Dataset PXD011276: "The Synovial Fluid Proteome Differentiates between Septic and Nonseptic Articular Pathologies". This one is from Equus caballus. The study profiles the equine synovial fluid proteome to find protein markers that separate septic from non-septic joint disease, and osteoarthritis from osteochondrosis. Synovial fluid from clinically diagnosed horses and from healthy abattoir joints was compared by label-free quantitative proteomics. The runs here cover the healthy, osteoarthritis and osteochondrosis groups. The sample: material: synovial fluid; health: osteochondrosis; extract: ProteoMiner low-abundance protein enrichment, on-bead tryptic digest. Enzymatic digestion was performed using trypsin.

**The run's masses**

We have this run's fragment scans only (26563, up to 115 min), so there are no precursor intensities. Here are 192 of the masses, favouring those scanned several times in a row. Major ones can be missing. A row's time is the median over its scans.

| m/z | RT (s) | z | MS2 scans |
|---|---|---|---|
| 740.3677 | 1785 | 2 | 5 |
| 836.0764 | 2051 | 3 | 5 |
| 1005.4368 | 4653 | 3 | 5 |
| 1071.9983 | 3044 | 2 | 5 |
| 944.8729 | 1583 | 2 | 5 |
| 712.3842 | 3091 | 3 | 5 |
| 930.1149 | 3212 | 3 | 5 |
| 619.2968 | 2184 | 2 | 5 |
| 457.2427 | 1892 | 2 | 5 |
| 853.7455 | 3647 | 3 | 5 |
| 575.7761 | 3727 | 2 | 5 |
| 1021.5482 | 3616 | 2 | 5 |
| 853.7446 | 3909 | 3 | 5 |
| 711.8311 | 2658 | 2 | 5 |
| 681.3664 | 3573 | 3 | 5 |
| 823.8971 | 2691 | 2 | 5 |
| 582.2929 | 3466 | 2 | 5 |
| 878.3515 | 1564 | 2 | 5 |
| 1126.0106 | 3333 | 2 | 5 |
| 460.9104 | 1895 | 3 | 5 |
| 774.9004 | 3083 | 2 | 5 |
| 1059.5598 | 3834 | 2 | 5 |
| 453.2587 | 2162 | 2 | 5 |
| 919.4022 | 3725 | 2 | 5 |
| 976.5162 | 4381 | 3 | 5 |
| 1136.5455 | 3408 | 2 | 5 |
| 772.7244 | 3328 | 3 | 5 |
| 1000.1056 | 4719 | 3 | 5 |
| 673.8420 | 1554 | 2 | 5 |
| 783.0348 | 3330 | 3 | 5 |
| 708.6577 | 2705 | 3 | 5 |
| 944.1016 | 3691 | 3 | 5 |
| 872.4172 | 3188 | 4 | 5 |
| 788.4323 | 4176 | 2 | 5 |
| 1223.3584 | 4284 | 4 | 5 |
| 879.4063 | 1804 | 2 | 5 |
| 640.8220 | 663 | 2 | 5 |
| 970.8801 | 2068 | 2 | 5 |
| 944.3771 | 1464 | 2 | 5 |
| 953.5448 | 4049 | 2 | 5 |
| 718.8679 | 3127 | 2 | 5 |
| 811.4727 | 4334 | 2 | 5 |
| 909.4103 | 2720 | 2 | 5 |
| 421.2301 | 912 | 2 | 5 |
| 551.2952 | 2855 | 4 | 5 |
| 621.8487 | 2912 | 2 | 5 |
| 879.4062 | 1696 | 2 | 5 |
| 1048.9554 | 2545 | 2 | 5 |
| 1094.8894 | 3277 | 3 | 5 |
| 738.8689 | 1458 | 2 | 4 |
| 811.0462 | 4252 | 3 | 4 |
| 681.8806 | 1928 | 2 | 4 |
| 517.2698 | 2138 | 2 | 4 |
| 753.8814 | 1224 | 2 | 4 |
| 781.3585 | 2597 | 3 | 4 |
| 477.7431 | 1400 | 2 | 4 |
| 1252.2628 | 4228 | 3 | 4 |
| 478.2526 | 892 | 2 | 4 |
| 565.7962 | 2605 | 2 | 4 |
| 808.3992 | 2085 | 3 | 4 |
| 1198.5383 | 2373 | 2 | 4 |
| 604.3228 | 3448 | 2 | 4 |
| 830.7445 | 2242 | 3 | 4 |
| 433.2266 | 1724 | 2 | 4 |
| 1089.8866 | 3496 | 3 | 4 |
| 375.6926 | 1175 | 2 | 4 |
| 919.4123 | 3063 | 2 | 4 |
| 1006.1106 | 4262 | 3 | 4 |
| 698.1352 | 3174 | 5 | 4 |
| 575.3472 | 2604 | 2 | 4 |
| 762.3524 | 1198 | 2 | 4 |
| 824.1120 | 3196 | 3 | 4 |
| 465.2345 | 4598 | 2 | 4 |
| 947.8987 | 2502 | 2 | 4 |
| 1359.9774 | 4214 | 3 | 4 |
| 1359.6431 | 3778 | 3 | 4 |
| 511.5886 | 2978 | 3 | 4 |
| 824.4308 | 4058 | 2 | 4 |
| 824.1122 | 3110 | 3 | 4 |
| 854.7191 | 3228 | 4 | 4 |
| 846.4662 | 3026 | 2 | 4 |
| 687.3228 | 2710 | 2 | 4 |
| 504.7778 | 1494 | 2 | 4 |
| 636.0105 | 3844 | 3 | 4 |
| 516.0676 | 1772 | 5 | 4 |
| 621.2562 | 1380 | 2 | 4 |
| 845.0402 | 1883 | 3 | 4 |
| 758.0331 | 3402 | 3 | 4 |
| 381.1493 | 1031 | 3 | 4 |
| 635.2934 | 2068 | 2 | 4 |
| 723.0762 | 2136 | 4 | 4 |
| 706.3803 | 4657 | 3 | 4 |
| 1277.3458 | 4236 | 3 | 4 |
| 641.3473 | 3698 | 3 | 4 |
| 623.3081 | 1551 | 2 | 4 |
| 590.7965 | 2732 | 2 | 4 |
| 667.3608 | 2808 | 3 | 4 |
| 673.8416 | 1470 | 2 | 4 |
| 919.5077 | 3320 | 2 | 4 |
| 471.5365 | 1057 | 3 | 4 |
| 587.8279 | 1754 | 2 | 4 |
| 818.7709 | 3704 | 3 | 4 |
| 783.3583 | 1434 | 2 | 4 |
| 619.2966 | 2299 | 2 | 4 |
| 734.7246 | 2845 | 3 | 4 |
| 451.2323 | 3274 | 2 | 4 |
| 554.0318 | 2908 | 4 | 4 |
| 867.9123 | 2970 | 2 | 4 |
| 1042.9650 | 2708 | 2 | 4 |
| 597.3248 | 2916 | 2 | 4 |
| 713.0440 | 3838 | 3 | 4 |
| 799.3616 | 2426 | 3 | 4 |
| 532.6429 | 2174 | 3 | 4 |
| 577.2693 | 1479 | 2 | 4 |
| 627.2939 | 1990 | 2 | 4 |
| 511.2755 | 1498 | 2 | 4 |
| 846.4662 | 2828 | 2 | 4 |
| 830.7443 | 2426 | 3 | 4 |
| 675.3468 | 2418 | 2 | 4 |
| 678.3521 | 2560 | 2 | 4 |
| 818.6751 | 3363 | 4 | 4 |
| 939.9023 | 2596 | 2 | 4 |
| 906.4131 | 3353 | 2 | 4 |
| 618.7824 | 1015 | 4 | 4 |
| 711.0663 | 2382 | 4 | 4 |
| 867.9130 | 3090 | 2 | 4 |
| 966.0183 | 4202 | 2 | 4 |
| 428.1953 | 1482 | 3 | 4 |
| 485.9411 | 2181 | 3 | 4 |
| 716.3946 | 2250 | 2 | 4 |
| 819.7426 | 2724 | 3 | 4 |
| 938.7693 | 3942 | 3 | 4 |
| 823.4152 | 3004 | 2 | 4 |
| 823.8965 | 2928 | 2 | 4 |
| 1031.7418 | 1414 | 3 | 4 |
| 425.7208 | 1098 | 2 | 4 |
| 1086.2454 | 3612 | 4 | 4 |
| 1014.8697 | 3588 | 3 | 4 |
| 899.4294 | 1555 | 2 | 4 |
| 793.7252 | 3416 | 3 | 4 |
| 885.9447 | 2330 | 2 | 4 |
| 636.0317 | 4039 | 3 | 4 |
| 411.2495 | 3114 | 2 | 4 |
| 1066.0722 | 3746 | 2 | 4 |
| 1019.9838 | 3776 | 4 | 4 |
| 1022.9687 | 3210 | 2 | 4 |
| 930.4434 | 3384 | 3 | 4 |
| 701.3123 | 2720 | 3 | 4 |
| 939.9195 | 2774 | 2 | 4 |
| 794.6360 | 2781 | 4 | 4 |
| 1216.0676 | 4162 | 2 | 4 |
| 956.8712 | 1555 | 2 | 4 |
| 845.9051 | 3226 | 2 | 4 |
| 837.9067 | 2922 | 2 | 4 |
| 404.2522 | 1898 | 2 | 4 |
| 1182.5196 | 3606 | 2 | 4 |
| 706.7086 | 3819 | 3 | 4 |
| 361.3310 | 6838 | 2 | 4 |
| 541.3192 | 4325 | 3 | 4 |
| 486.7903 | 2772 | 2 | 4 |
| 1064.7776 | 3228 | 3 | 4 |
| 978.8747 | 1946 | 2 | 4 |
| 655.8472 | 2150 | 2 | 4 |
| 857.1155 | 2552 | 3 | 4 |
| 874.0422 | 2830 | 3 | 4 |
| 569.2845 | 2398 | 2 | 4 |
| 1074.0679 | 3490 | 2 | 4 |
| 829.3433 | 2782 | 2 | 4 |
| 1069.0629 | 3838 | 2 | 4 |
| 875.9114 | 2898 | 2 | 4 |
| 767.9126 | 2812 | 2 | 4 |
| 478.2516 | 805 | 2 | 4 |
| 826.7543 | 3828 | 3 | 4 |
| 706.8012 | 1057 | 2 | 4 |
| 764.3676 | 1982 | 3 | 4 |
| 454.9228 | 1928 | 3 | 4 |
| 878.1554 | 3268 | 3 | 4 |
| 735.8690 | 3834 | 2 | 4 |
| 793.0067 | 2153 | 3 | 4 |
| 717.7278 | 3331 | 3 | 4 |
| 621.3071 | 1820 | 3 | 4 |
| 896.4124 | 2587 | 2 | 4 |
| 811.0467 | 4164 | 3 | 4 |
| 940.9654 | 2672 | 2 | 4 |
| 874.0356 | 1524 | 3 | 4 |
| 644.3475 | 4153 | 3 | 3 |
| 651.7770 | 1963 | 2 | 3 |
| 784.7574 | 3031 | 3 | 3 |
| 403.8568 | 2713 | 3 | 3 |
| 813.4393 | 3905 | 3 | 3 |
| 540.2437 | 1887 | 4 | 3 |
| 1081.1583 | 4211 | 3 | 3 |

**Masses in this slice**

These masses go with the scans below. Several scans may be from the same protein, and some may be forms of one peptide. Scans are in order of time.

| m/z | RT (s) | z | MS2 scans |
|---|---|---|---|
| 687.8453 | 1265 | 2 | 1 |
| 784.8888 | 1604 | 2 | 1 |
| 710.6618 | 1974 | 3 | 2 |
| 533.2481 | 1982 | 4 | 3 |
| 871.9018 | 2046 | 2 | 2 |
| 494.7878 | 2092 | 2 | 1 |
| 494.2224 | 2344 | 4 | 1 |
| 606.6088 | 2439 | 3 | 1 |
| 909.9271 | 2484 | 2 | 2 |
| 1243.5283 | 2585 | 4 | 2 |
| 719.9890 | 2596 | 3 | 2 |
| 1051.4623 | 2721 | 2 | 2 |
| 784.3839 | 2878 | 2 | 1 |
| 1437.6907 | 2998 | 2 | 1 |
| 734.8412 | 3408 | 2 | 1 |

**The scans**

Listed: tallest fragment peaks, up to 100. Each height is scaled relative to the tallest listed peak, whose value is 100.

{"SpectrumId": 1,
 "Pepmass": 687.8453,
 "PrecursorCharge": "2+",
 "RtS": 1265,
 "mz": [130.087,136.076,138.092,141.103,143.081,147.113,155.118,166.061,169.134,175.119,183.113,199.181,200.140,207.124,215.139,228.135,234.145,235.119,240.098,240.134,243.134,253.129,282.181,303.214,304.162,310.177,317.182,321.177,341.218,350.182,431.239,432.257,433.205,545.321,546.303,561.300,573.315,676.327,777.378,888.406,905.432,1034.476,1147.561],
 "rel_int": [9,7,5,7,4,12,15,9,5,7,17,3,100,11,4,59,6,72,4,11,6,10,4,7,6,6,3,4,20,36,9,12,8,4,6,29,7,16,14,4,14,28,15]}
ID: NLIEQTN(deam)EERK
Conf.: 0.99
Matched peaks:
mz,ion
130.09,y1-NH3
147.11,y1
200.14,a2
215.14,IE-CO internal
228.14,b2
243.13,IE internal
303.21,y2
341.22,b3
432.26,y3
561.30,y4
676.33,y5
777.38,y6
888.41,y7-NH3
905.43,y7
1034.48,y8
1147.56,y9

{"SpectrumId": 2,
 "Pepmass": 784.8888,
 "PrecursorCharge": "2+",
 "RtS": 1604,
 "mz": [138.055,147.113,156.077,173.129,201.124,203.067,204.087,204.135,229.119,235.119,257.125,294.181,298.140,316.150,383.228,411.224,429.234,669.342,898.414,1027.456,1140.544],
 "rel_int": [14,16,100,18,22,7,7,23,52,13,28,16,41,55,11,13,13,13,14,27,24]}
ID: IDSLLENDRQQTH
Conf.: 0.99
Matched peaks:
mz,ion
156.08,y1
201.12,a2
203.07,DS internal
229.12,b2
257.13,y2
298.14,b3-H2O
316.15,b3
411.22,b4-H2O
429.23,b4
669.34,y5
898.41,y7
1027.46,y8
1140.54,y9

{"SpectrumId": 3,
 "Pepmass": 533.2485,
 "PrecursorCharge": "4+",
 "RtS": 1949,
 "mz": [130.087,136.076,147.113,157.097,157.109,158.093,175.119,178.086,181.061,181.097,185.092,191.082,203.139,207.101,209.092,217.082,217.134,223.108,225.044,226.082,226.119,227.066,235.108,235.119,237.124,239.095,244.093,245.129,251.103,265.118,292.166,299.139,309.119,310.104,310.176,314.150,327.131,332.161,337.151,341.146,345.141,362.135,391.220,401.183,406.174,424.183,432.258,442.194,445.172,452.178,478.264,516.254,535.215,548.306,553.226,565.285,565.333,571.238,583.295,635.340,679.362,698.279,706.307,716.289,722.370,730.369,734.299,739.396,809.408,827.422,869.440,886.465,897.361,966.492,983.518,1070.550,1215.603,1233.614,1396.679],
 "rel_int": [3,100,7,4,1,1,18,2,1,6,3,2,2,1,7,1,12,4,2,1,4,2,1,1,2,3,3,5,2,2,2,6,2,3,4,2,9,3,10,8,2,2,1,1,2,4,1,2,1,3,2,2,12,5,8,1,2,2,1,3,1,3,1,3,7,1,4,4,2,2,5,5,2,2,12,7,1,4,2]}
ID: EPQDTYYYSPFSSPHRR
Conf.: 0.99
Matched peaks:
mz,ion
136.08,Imm-Y
157.10,SP-CO internal
157.11,y1-H2O
158.09,y1-NH3
175.12,y1
185.09,SP internal
209.09,b2-H2O
217.08,DT internal
217.13,PF-CO internal
223.11,YS-CO internal
226.12,PQ internal
235.11,FS internal
235.12,PH internal
237.12,TY-CO internal
244.09,QD internal
245.13,PF internal
251.10,YS internal
265.12,TY internal
314.15,SPF-H2O internal
327.13,QDT-H2O internal
332.16,SPF internal
337.15,b3-H2O
341.15,PQD internal
345.14,QDT internal
391.22,PHR internal
442.19,PQDT internal
452.18,b4-H2O
548.31,y4-NH3
553.23,b5-H2O
565.33,y4
571.24,b5
635.34,y5-NH3
706.31,a6
716.29,b6-H2O
722.37,y6-NH3
734.30,b6
739.40,y6
869.44,y7-NH3
886.47,y7
897.36,b7
966.49,y8-NH3
983.52,y8
1070.55,y9
1215.60,y10-H2O
1233.61,y10
1396.68,y11

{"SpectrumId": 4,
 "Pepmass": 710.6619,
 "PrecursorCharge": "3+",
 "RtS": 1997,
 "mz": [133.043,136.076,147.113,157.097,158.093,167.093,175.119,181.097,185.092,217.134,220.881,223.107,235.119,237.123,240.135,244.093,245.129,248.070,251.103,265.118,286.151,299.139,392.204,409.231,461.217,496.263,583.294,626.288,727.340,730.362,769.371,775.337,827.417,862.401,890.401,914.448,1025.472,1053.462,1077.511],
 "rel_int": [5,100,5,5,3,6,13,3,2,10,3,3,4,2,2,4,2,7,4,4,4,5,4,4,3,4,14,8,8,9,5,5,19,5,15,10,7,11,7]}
ID: REPQDTYYYSPFSSPHR
Conf.: 0.99
Matched peaks:
mz,ion
136.08,Imm-Y
157.10,SP-CO internal
158.09,y1-NH3
175.12,y1
185.09,SP internal
217.13,PF-CO internal
223.11,YS-CO internal
235.12,PH internal
237.12,TY-CO internal
244.09,QD internal
245.13,PF internal
251.10,YS internal
265.12,TY internal
286.15,b2
392.20,y3-NH3
409.23,y3
496.26,y4
583.29,y5
626.29,b5
727.34,b6
730.36,y6
827.42,y7
862.40,a7
890.40,b7
914.45,y8
1025.47,a8
1053.46,b8
1077.51,y9

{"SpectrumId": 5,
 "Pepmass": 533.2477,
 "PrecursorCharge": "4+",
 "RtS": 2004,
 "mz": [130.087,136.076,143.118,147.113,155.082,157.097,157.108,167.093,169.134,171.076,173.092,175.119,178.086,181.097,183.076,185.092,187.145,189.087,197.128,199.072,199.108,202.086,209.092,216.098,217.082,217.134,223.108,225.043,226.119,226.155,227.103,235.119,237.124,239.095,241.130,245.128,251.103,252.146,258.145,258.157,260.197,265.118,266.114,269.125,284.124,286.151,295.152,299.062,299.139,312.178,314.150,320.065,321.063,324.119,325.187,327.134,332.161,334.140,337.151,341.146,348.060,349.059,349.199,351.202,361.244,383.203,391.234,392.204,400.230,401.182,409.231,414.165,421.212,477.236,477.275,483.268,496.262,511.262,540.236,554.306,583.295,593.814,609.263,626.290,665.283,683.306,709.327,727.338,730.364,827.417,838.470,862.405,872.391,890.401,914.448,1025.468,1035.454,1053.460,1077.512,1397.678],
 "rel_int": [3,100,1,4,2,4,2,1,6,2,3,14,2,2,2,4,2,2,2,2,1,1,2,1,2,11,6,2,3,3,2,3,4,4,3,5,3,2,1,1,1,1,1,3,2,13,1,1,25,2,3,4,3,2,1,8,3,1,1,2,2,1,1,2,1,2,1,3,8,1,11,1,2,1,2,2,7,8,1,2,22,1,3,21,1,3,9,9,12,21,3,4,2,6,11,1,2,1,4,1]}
Same neutral mass as scan 4, in a different charge state and at about the same time. Shared peaks include scan 4's y1, y3, y4, y5, y6, y7, y8 and y9.
ID: REPQDTYYYSPFSSPHR
Conf.: 0.99
Matched peaks:
mz,ion
136.08,Imm-Y
157.10,SP-CO internal
157.11,y1-H2O
175.12,y1
185.09,SP internal
189.09,DT-CO internal
199.07,DT-H2O internal
199.11,EP-CO internal
209.09,EP-H2O internal
217.08,DT internal
217.13,PF-CO internal
223.11,YS-CO internal
226.12,PQ internal
227.10,EP internal
235.12,PH internal
237.12,TY-CO internal
245.13,PF internal
251.10,YS internal
258.16,a2
265.12,TY internal
269.13,b2-NH3
286.15,b2
295.15,y2-NH3
299.14,YY-CO internal
312.18,y2
314.15,SPF-H2O internal
327.13,YY internal
332.16,SPF internal
341.15,PQD internal
383.20,b3
392.20,y3-NH3
409.23,y3
414.17,YYS internal
483.27,a4
496.26,y4
511.26,b4
583.30,y5
609.26,b5-NH3
626.29,b5
709.33,b6-H2O
727.34,b6
730.36,y6
827.42,y7
862.41,a7
872.39,b7-H2O
890.40,b7
914.45,y8
1025.47,a8
1035.45,b8-H2O
1053.46,b8
1077.51,y9

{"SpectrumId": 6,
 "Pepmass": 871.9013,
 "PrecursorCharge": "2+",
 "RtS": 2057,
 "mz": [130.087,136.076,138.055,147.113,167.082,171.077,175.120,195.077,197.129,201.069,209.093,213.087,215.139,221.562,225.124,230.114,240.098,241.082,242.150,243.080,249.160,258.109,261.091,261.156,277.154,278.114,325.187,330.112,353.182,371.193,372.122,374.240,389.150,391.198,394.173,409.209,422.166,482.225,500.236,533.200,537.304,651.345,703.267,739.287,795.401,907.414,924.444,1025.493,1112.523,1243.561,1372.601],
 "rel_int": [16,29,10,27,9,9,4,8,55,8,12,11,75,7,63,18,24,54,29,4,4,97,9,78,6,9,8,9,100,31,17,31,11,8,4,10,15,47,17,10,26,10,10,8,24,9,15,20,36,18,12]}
ID: ELQEMSTQ(deam)GSNYINK
Conf.: 0.90
Close rivals: EQLEMSTQ(deam)GSNYINK, 0.05
These differ by one swap of neighbours.
Matched peaks (top candidate):
mz,ion
130.09,y1-NH3
136.08,Imm-Y
147.11,y1
215.14,a2
225.12,b2-H2O
230.11,QE-CO internal
240.10,QE-H2O internal
242.15,LQ internal
243.08,EM-H2O internal
249.16,YI-CO internal
258.11,QE internal
261.09,EM internal
261.16,y2
277.15,YI internal
278.11,NY internal
353.18,b3-H2O
371.19,b3
374.24,y3
389.15,QEM internal
391.20,NYI internal
422.17,GSNY internal
482.23,b4-H2O
500.24,b4
537.30,y4
651.35,y5
795.40,y7
907.41,y8-NH3
924.44,y8
1025.49,y9
1112.52,y10
1243.56,y11
1372.60,y12

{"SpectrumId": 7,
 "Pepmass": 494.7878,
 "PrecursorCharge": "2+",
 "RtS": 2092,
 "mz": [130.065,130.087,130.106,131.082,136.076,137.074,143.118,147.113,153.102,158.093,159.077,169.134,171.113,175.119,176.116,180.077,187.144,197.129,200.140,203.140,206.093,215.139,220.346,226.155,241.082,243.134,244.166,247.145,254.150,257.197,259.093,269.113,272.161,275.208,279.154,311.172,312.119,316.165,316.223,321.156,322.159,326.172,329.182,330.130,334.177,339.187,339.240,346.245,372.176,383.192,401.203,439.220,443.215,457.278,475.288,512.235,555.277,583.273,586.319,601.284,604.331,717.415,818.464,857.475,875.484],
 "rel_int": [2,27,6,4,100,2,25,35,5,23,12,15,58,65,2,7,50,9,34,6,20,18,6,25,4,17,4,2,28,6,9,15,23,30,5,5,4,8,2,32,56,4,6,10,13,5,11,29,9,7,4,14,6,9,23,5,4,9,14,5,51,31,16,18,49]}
ID: LGTLEEAKK
Conf.: 0.99
Matched peaks:
mz,ion
130.09,y1-NH3
131.08,GT-CO internal
143.12,a2
147.11,y1
153.10,b2-H2O
159.08,GT internal
171.11,b2
187.14,TL-CO internal
197.13,TL-H2O internal
200.14,AK internal
215.14,TL internal
241.08,EE-H2O internal
243.13,LE internal
244.17,a3
254.15,b3-H2O
257.20,y2-H2O
259.09,EE internal
272.16,b3
275.21,y2
311.17,EAK-H2O internal
312.12,EEA-H2O internal
329.18,EAK internal
330.13,EEA internal
346.25,y3
372.18,LEE internal
401.20,GTLE internal
443.22,LEEA internal
457.28,y4-H2O
475.29,y4
586.32,y5-H2O
604.33,y5
717.42,y6
818.46,y7
857.48,y8-H2O
875.48,y8

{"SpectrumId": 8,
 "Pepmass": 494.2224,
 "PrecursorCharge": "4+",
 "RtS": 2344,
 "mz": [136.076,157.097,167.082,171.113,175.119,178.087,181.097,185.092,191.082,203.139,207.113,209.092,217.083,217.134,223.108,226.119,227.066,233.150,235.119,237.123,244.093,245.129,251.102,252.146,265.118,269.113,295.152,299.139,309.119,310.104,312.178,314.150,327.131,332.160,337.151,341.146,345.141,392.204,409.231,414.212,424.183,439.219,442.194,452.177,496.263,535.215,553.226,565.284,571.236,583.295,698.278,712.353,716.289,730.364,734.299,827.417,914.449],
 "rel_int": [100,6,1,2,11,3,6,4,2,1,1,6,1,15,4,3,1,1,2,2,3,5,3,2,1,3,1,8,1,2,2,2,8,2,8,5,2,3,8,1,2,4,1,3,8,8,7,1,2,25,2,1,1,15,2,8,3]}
Compared with scan 5, this peptide measures about 156.10 Da lighter. Shared peaks include scan 5's y1, y2, y3, y4, y5, y6, y7 and y8. Moved by the same mass: that scan's b6 to 571.24 (b5 here), b7 to 734.30 (b6 here).
ID: EPQDTYYYSPFSSPHR
Conf.: 0.99
Matched peaks:
mz,ion
136.08,Imm-Y
157.10,SP-CO internal
167.08,SP-H2O internal
175.12,y1
185.09,SP internal
209.09,b2-H2O
217.08,DT internal
217.13,PF-CO internal
223.11,YS-CO internal
226.12,PQ internal
235.12,PH internal
237.12,TY-CO internal
244.09,QD internal
245.13,PF internal
251.10,YS internal
265.12,TY internal
295.15,y2-NH3
312.18,y2
314.15,SPF-H2O internal
327.13,QDT-H2O internal
332.16,SPF internal
337.15,b3-H2O
341.15,PQD internal
345.14,QDT internal
392.20,y3-NH3
409.23,y3
414.21,y7++
442.19,PQDT internal
452.18,b4-H2O
496.26,y4
553.23,b5-H2O
565.28,y5-H2O
571.24,b5
583.30,y5
712.35,y6-H2O
716.29,b6-H2O
730.36,y6
734.30,b6
827.42,y7
914.45,y8

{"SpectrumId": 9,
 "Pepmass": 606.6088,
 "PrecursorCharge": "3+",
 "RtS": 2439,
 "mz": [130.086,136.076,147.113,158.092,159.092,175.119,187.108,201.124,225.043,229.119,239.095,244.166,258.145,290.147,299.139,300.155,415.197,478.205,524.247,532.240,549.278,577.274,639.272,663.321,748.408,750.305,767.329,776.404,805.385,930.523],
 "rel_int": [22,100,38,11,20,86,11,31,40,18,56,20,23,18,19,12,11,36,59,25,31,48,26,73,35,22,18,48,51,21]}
ID: (pyro)-QQTHVLDVM(ox)QDSFDR
Conf.: 0.99
Matched peaks:
mz,ion
158.09,y1-NH3
175.12,y1
290.15,y2
478.21,b4
524.25,y4
549.28,a5
577.27,b5
639.27,y5
750.31,y6-NH3
767.33,y6
805.39,b7

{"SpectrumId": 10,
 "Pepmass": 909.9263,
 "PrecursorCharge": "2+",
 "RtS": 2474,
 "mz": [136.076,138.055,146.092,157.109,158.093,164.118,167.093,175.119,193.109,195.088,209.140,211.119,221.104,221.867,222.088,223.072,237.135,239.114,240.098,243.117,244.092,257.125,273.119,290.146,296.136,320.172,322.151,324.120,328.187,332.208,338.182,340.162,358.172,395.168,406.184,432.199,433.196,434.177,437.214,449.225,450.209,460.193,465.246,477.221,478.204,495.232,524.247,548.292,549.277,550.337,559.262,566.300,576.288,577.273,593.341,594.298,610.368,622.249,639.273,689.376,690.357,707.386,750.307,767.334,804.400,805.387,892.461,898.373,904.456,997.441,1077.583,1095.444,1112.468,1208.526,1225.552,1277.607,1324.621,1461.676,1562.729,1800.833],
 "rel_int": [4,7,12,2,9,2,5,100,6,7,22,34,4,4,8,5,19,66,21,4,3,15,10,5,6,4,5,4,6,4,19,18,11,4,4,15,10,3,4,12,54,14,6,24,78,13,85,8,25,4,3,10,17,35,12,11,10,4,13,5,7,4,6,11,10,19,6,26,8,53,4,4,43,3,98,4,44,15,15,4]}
Compared with scan 9, this peptide measures about 1.03 Da heavier. Shared peaks include that scan's y1, y2, y4, y5 and y6.
ID: QQTHVLDVMQDSFDR
Conf.: 0.99
Matched peaks:
mz,ion
157.11,y1-H2O
158.09,y1-NH3
175.12,y1
209.14,HV-CO internal
237.14,HV internal
239.11,b2-H2O
240.10,b2-NH3
244.09,QD internal
257.13,b2
273.12,y2-NH3
290.15,y2
320.17,THV-H2O internal
328.19,VLD internal
338.18,THV internal
340.16,b3-H2O
358.17,b3
437.21,y3
465.25,HVLD internal
477.22,b4-H2O
478.20,b4-NH3
495.23,b4
524.25,y4
576.29,b5-H2O
577.27,b5-NH3
594.30,b5
622.25,y5-NH3
639.27,y5
689.38,b6-H2O
690.36,b6-NH3
707.39,b6
750.31,y6-NH3
767.33,y6
804.40,b7-H2O
805.39,b7-NH3
898.37,y7
904.46,b8-NH3
997.44,y8
1095.44,y9-NH3
1112.47,y9
1208.53,y10-NH3
1225.55,y10
1277.61,b11-H2O
1324.62,y11
1461.68,y12
1562.73,y13

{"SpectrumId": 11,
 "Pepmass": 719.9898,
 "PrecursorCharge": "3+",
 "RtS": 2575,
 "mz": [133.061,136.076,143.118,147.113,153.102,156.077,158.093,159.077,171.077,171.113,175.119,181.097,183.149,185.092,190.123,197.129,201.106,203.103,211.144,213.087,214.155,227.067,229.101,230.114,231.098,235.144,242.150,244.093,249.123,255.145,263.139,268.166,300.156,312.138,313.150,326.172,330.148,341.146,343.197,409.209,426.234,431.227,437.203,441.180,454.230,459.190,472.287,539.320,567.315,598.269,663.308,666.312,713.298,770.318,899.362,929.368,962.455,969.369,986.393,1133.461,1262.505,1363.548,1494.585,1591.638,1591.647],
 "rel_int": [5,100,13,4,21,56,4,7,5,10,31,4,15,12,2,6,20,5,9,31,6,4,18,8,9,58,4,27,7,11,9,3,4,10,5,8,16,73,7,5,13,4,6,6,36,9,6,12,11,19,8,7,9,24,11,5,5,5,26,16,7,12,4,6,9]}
ID: LPDQLPMTEFSEGDNH(cam)DR
Conf.: 0.70
Matched peaks:
mz,ion
158.09,y1-NH3
175.12,y1
183.15,a2
211.14,b2
312.14,PMT-H2O internal
326.17,b3
330.15,PMT internal
341.15,PDQ internal
426.23,a4
437.20,b4-NH3
441.18,y7-H2O++
454.23,b4
459.19,PMTE internal
539.32,a5
567.32,b5
598.27,y4
713.30,y5
770.32,y6
899.36,y7
969.37,y8-NH3
986.39,y8
1133.46,y9
1262.51,y10
1363.55,y11
1494.59,y12
1591.65,y13

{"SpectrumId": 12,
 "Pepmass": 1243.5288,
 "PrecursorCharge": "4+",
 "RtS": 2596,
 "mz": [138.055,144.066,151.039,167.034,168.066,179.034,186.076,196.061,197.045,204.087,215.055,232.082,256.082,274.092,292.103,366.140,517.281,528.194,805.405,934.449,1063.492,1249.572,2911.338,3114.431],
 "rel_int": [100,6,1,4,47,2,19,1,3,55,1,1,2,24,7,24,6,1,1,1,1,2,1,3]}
ID: LKESQGVC(cam)NETMTALWEEC(cam)KPC(cam)LK, glycosylated (about 2060 Da of glycan, composition uncertain)
Conf.: 0.90
Matched peaks:
mz,ion
138.06,HexNAc fragment
144.07,HexNAc fragment
168.07,HexNAc-2H2O
186.08,HexNAc-H2O
204.09,HexNAc
274.09,NeuAc-H2O
292.10,NeuAc
366.14,HexHexNAc
517.28,y4
528.19,Hex2HexNAc
805.41,y6
934.45,y7
1063.49,y8
1249.57,y9
2911.34,Y0
3114.43,Y1

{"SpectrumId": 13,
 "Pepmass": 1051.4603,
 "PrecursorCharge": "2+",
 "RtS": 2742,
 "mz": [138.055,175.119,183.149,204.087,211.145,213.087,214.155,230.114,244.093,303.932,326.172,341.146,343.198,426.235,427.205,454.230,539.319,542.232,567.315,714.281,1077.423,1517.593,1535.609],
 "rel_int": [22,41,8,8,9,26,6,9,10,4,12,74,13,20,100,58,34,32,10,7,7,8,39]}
ID: LPDQLPMTEFSEGDN(deam)HDR
Conf.: 0.99
Matched peaks:
mz,ion
175.12,y1
183.15,a2
211.15,b2
213.09,PD internal
244.09,DQ internal
326.17,b3
341.15,PDQ internal
426.24,a4
427.21,y3
454.23,b4
539.32,a5
542.23,y4
567.32,b5
714.28,y6
1077.42,y9
1517.59,y13-H2O
1535.61,y13

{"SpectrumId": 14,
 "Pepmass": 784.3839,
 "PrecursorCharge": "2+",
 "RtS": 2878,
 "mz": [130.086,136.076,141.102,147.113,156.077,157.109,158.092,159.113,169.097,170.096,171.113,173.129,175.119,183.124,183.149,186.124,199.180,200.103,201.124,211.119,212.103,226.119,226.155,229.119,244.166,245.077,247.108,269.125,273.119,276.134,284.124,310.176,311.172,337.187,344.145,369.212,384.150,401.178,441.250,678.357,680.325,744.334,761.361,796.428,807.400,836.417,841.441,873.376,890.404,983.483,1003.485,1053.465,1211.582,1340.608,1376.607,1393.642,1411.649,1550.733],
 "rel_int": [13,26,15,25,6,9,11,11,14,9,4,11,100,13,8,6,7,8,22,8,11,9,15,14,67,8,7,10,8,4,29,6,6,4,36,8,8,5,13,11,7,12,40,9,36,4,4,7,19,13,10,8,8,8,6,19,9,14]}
ID: RASSIMDELFQDR
Conf.: 0.99
Matched peaks:
mz,ion
157.11,y1-H2O
158.09,y1-NH3
175.12,y1
211.12,b2-NH3
273.12,y2-NH3
401.18,y3-NH3
678.36,y5
744.33,b7-NH3
761.36,b7
807.40,y6
873.38,b8-NH3
890.40,b8
1003.49,b9
1053.47,y8
1340.61,y11
1376.61,b12-NH3
1393.64,b12
1411.65,y12

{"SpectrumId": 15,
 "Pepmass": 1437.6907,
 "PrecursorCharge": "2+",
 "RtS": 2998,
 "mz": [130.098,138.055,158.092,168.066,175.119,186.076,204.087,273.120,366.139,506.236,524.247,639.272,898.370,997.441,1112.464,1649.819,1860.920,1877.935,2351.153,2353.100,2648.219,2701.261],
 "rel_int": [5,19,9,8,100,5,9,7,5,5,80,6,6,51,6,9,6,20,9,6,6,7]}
Against scan 10, the neutral mass is about 1055.53 Da heavier. The peaks in common include that scan's y1, y4, y5, y7, y8 and y9. Moved by the same mass: scan 10's b5 to 1649.82 (b14 here).
ID: IDSLLENDRQQTHVLDVMQDSFDR
Conf.: 0.90
Matched peaks:
mz,ion
158.09,y1-NH3
175.12,y1
273.12,y2-NH3
506.24,y4-H2O
524.25,y4
639.27,y5
898.37,y7
997.44,y8
1112.46,y9
1649.82,b14
1860.92,b16-NH3
1877.94,b16
2351.15,b20

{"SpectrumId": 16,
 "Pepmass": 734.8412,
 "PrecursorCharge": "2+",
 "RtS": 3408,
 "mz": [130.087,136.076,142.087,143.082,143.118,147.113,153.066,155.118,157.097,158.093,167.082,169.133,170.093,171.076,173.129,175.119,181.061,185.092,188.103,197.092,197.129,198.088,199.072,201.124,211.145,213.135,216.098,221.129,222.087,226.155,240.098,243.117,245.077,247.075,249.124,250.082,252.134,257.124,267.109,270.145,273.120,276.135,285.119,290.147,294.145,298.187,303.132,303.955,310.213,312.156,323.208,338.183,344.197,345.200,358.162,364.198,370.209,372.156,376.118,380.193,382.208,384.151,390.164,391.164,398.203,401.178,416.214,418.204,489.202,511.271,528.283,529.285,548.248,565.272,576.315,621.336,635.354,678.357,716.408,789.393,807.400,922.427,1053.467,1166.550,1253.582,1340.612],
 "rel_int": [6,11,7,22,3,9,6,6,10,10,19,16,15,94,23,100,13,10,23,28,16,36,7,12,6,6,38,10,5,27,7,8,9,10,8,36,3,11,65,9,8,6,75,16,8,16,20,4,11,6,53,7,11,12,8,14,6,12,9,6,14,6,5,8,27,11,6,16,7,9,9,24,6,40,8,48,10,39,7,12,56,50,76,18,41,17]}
Relative to scan 14, the neutral mass is about 99.09 Da lighter. The peaks in common include that scan's y1, y5, y6, y8 and y11.
ID: (cam)-ASSIMDELFQDR
Conf.: 0.90
Matched peaks:
mz,ion
158.09,y1-NH3
173.13,SI-CO internal
175.12,y1
188.10,a2
198.09,b2-H2O
201.12,SI internal
216.10,b2
245.08,DE internal
247.08,MD internal
273.12,y2-NH3
276.14,FQ internal
285.12,b3-H2O
290.15,y2
303.13,b3
358.16,DEL internal
376.12,MDE internal
391.16,FQD internal
398.20,b4-H2O
401.18,y3-NH3
416.21,b4
418.20,y3
489.20,IMDE internal
548.25,y4-NH3
565.27,y4
678.36,y5
789.39,y6-H2O
807.40,y6
922.43,y7
1053.47,y8
1166.55,y9
1253.58,y10
1340.61,y11

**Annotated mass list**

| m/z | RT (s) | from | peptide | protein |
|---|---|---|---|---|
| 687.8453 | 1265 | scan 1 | NLIEQTN(deam)EERK | CLU |
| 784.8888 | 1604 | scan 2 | IDSLLENDRQQTH | CLU |
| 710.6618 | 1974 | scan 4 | REPQDTYYYSPFSSPHR | CLU |
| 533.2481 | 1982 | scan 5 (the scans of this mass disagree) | REPQDTYYYSPFSSPHR | CLU |
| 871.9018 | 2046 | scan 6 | ELQEMSTQ(deam)GSNYINK | CLU |
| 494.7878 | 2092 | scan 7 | LGTLEEAKK | CLU |
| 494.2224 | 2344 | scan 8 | EPQDTYYYSPFSSPHR | CLU |
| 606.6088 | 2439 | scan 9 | (pyro)-QQTHVLDVM(ox)QDSFDR | CLU |
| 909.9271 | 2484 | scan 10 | QQTHVLDVMQDSFDR | CLU |
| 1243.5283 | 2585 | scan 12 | LKESQGVC(cam)NETMTALWEEC(cam)KPC(cam)LK carrying about 2060 Da of N-glycan of unsettled composition | CLU |
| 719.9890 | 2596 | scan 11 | LPDQLPMTEFSEGDNH(cam)DR (uncertain) | CLU, if the peptide is right |
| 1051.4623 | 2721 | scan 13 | LPDQLPMTEFSEGDN(deam)HDR | CLU |
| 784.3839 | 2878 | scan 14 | RASSIMDELFQDR | CLU |
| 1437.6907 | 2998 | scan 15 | IDSLLENDRQQTHVLDVMQDSFDR | CLU |
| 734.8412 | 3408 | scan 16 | (cam)-ASSIMDELFQDR | CLU |

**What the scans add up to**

- Scans 1, 2, 3, 4, 5, 6, 7, 8, 9, 10, 12, 13, 14, 15 and 16: 13 peptides of Clusterin (CLU, Q29482). These scans cover residues 29-43, 57-67, 70-78, 94-117, 158-193, 197-214 and 265-282 of its 449 residues. Scan 11 may belong here too.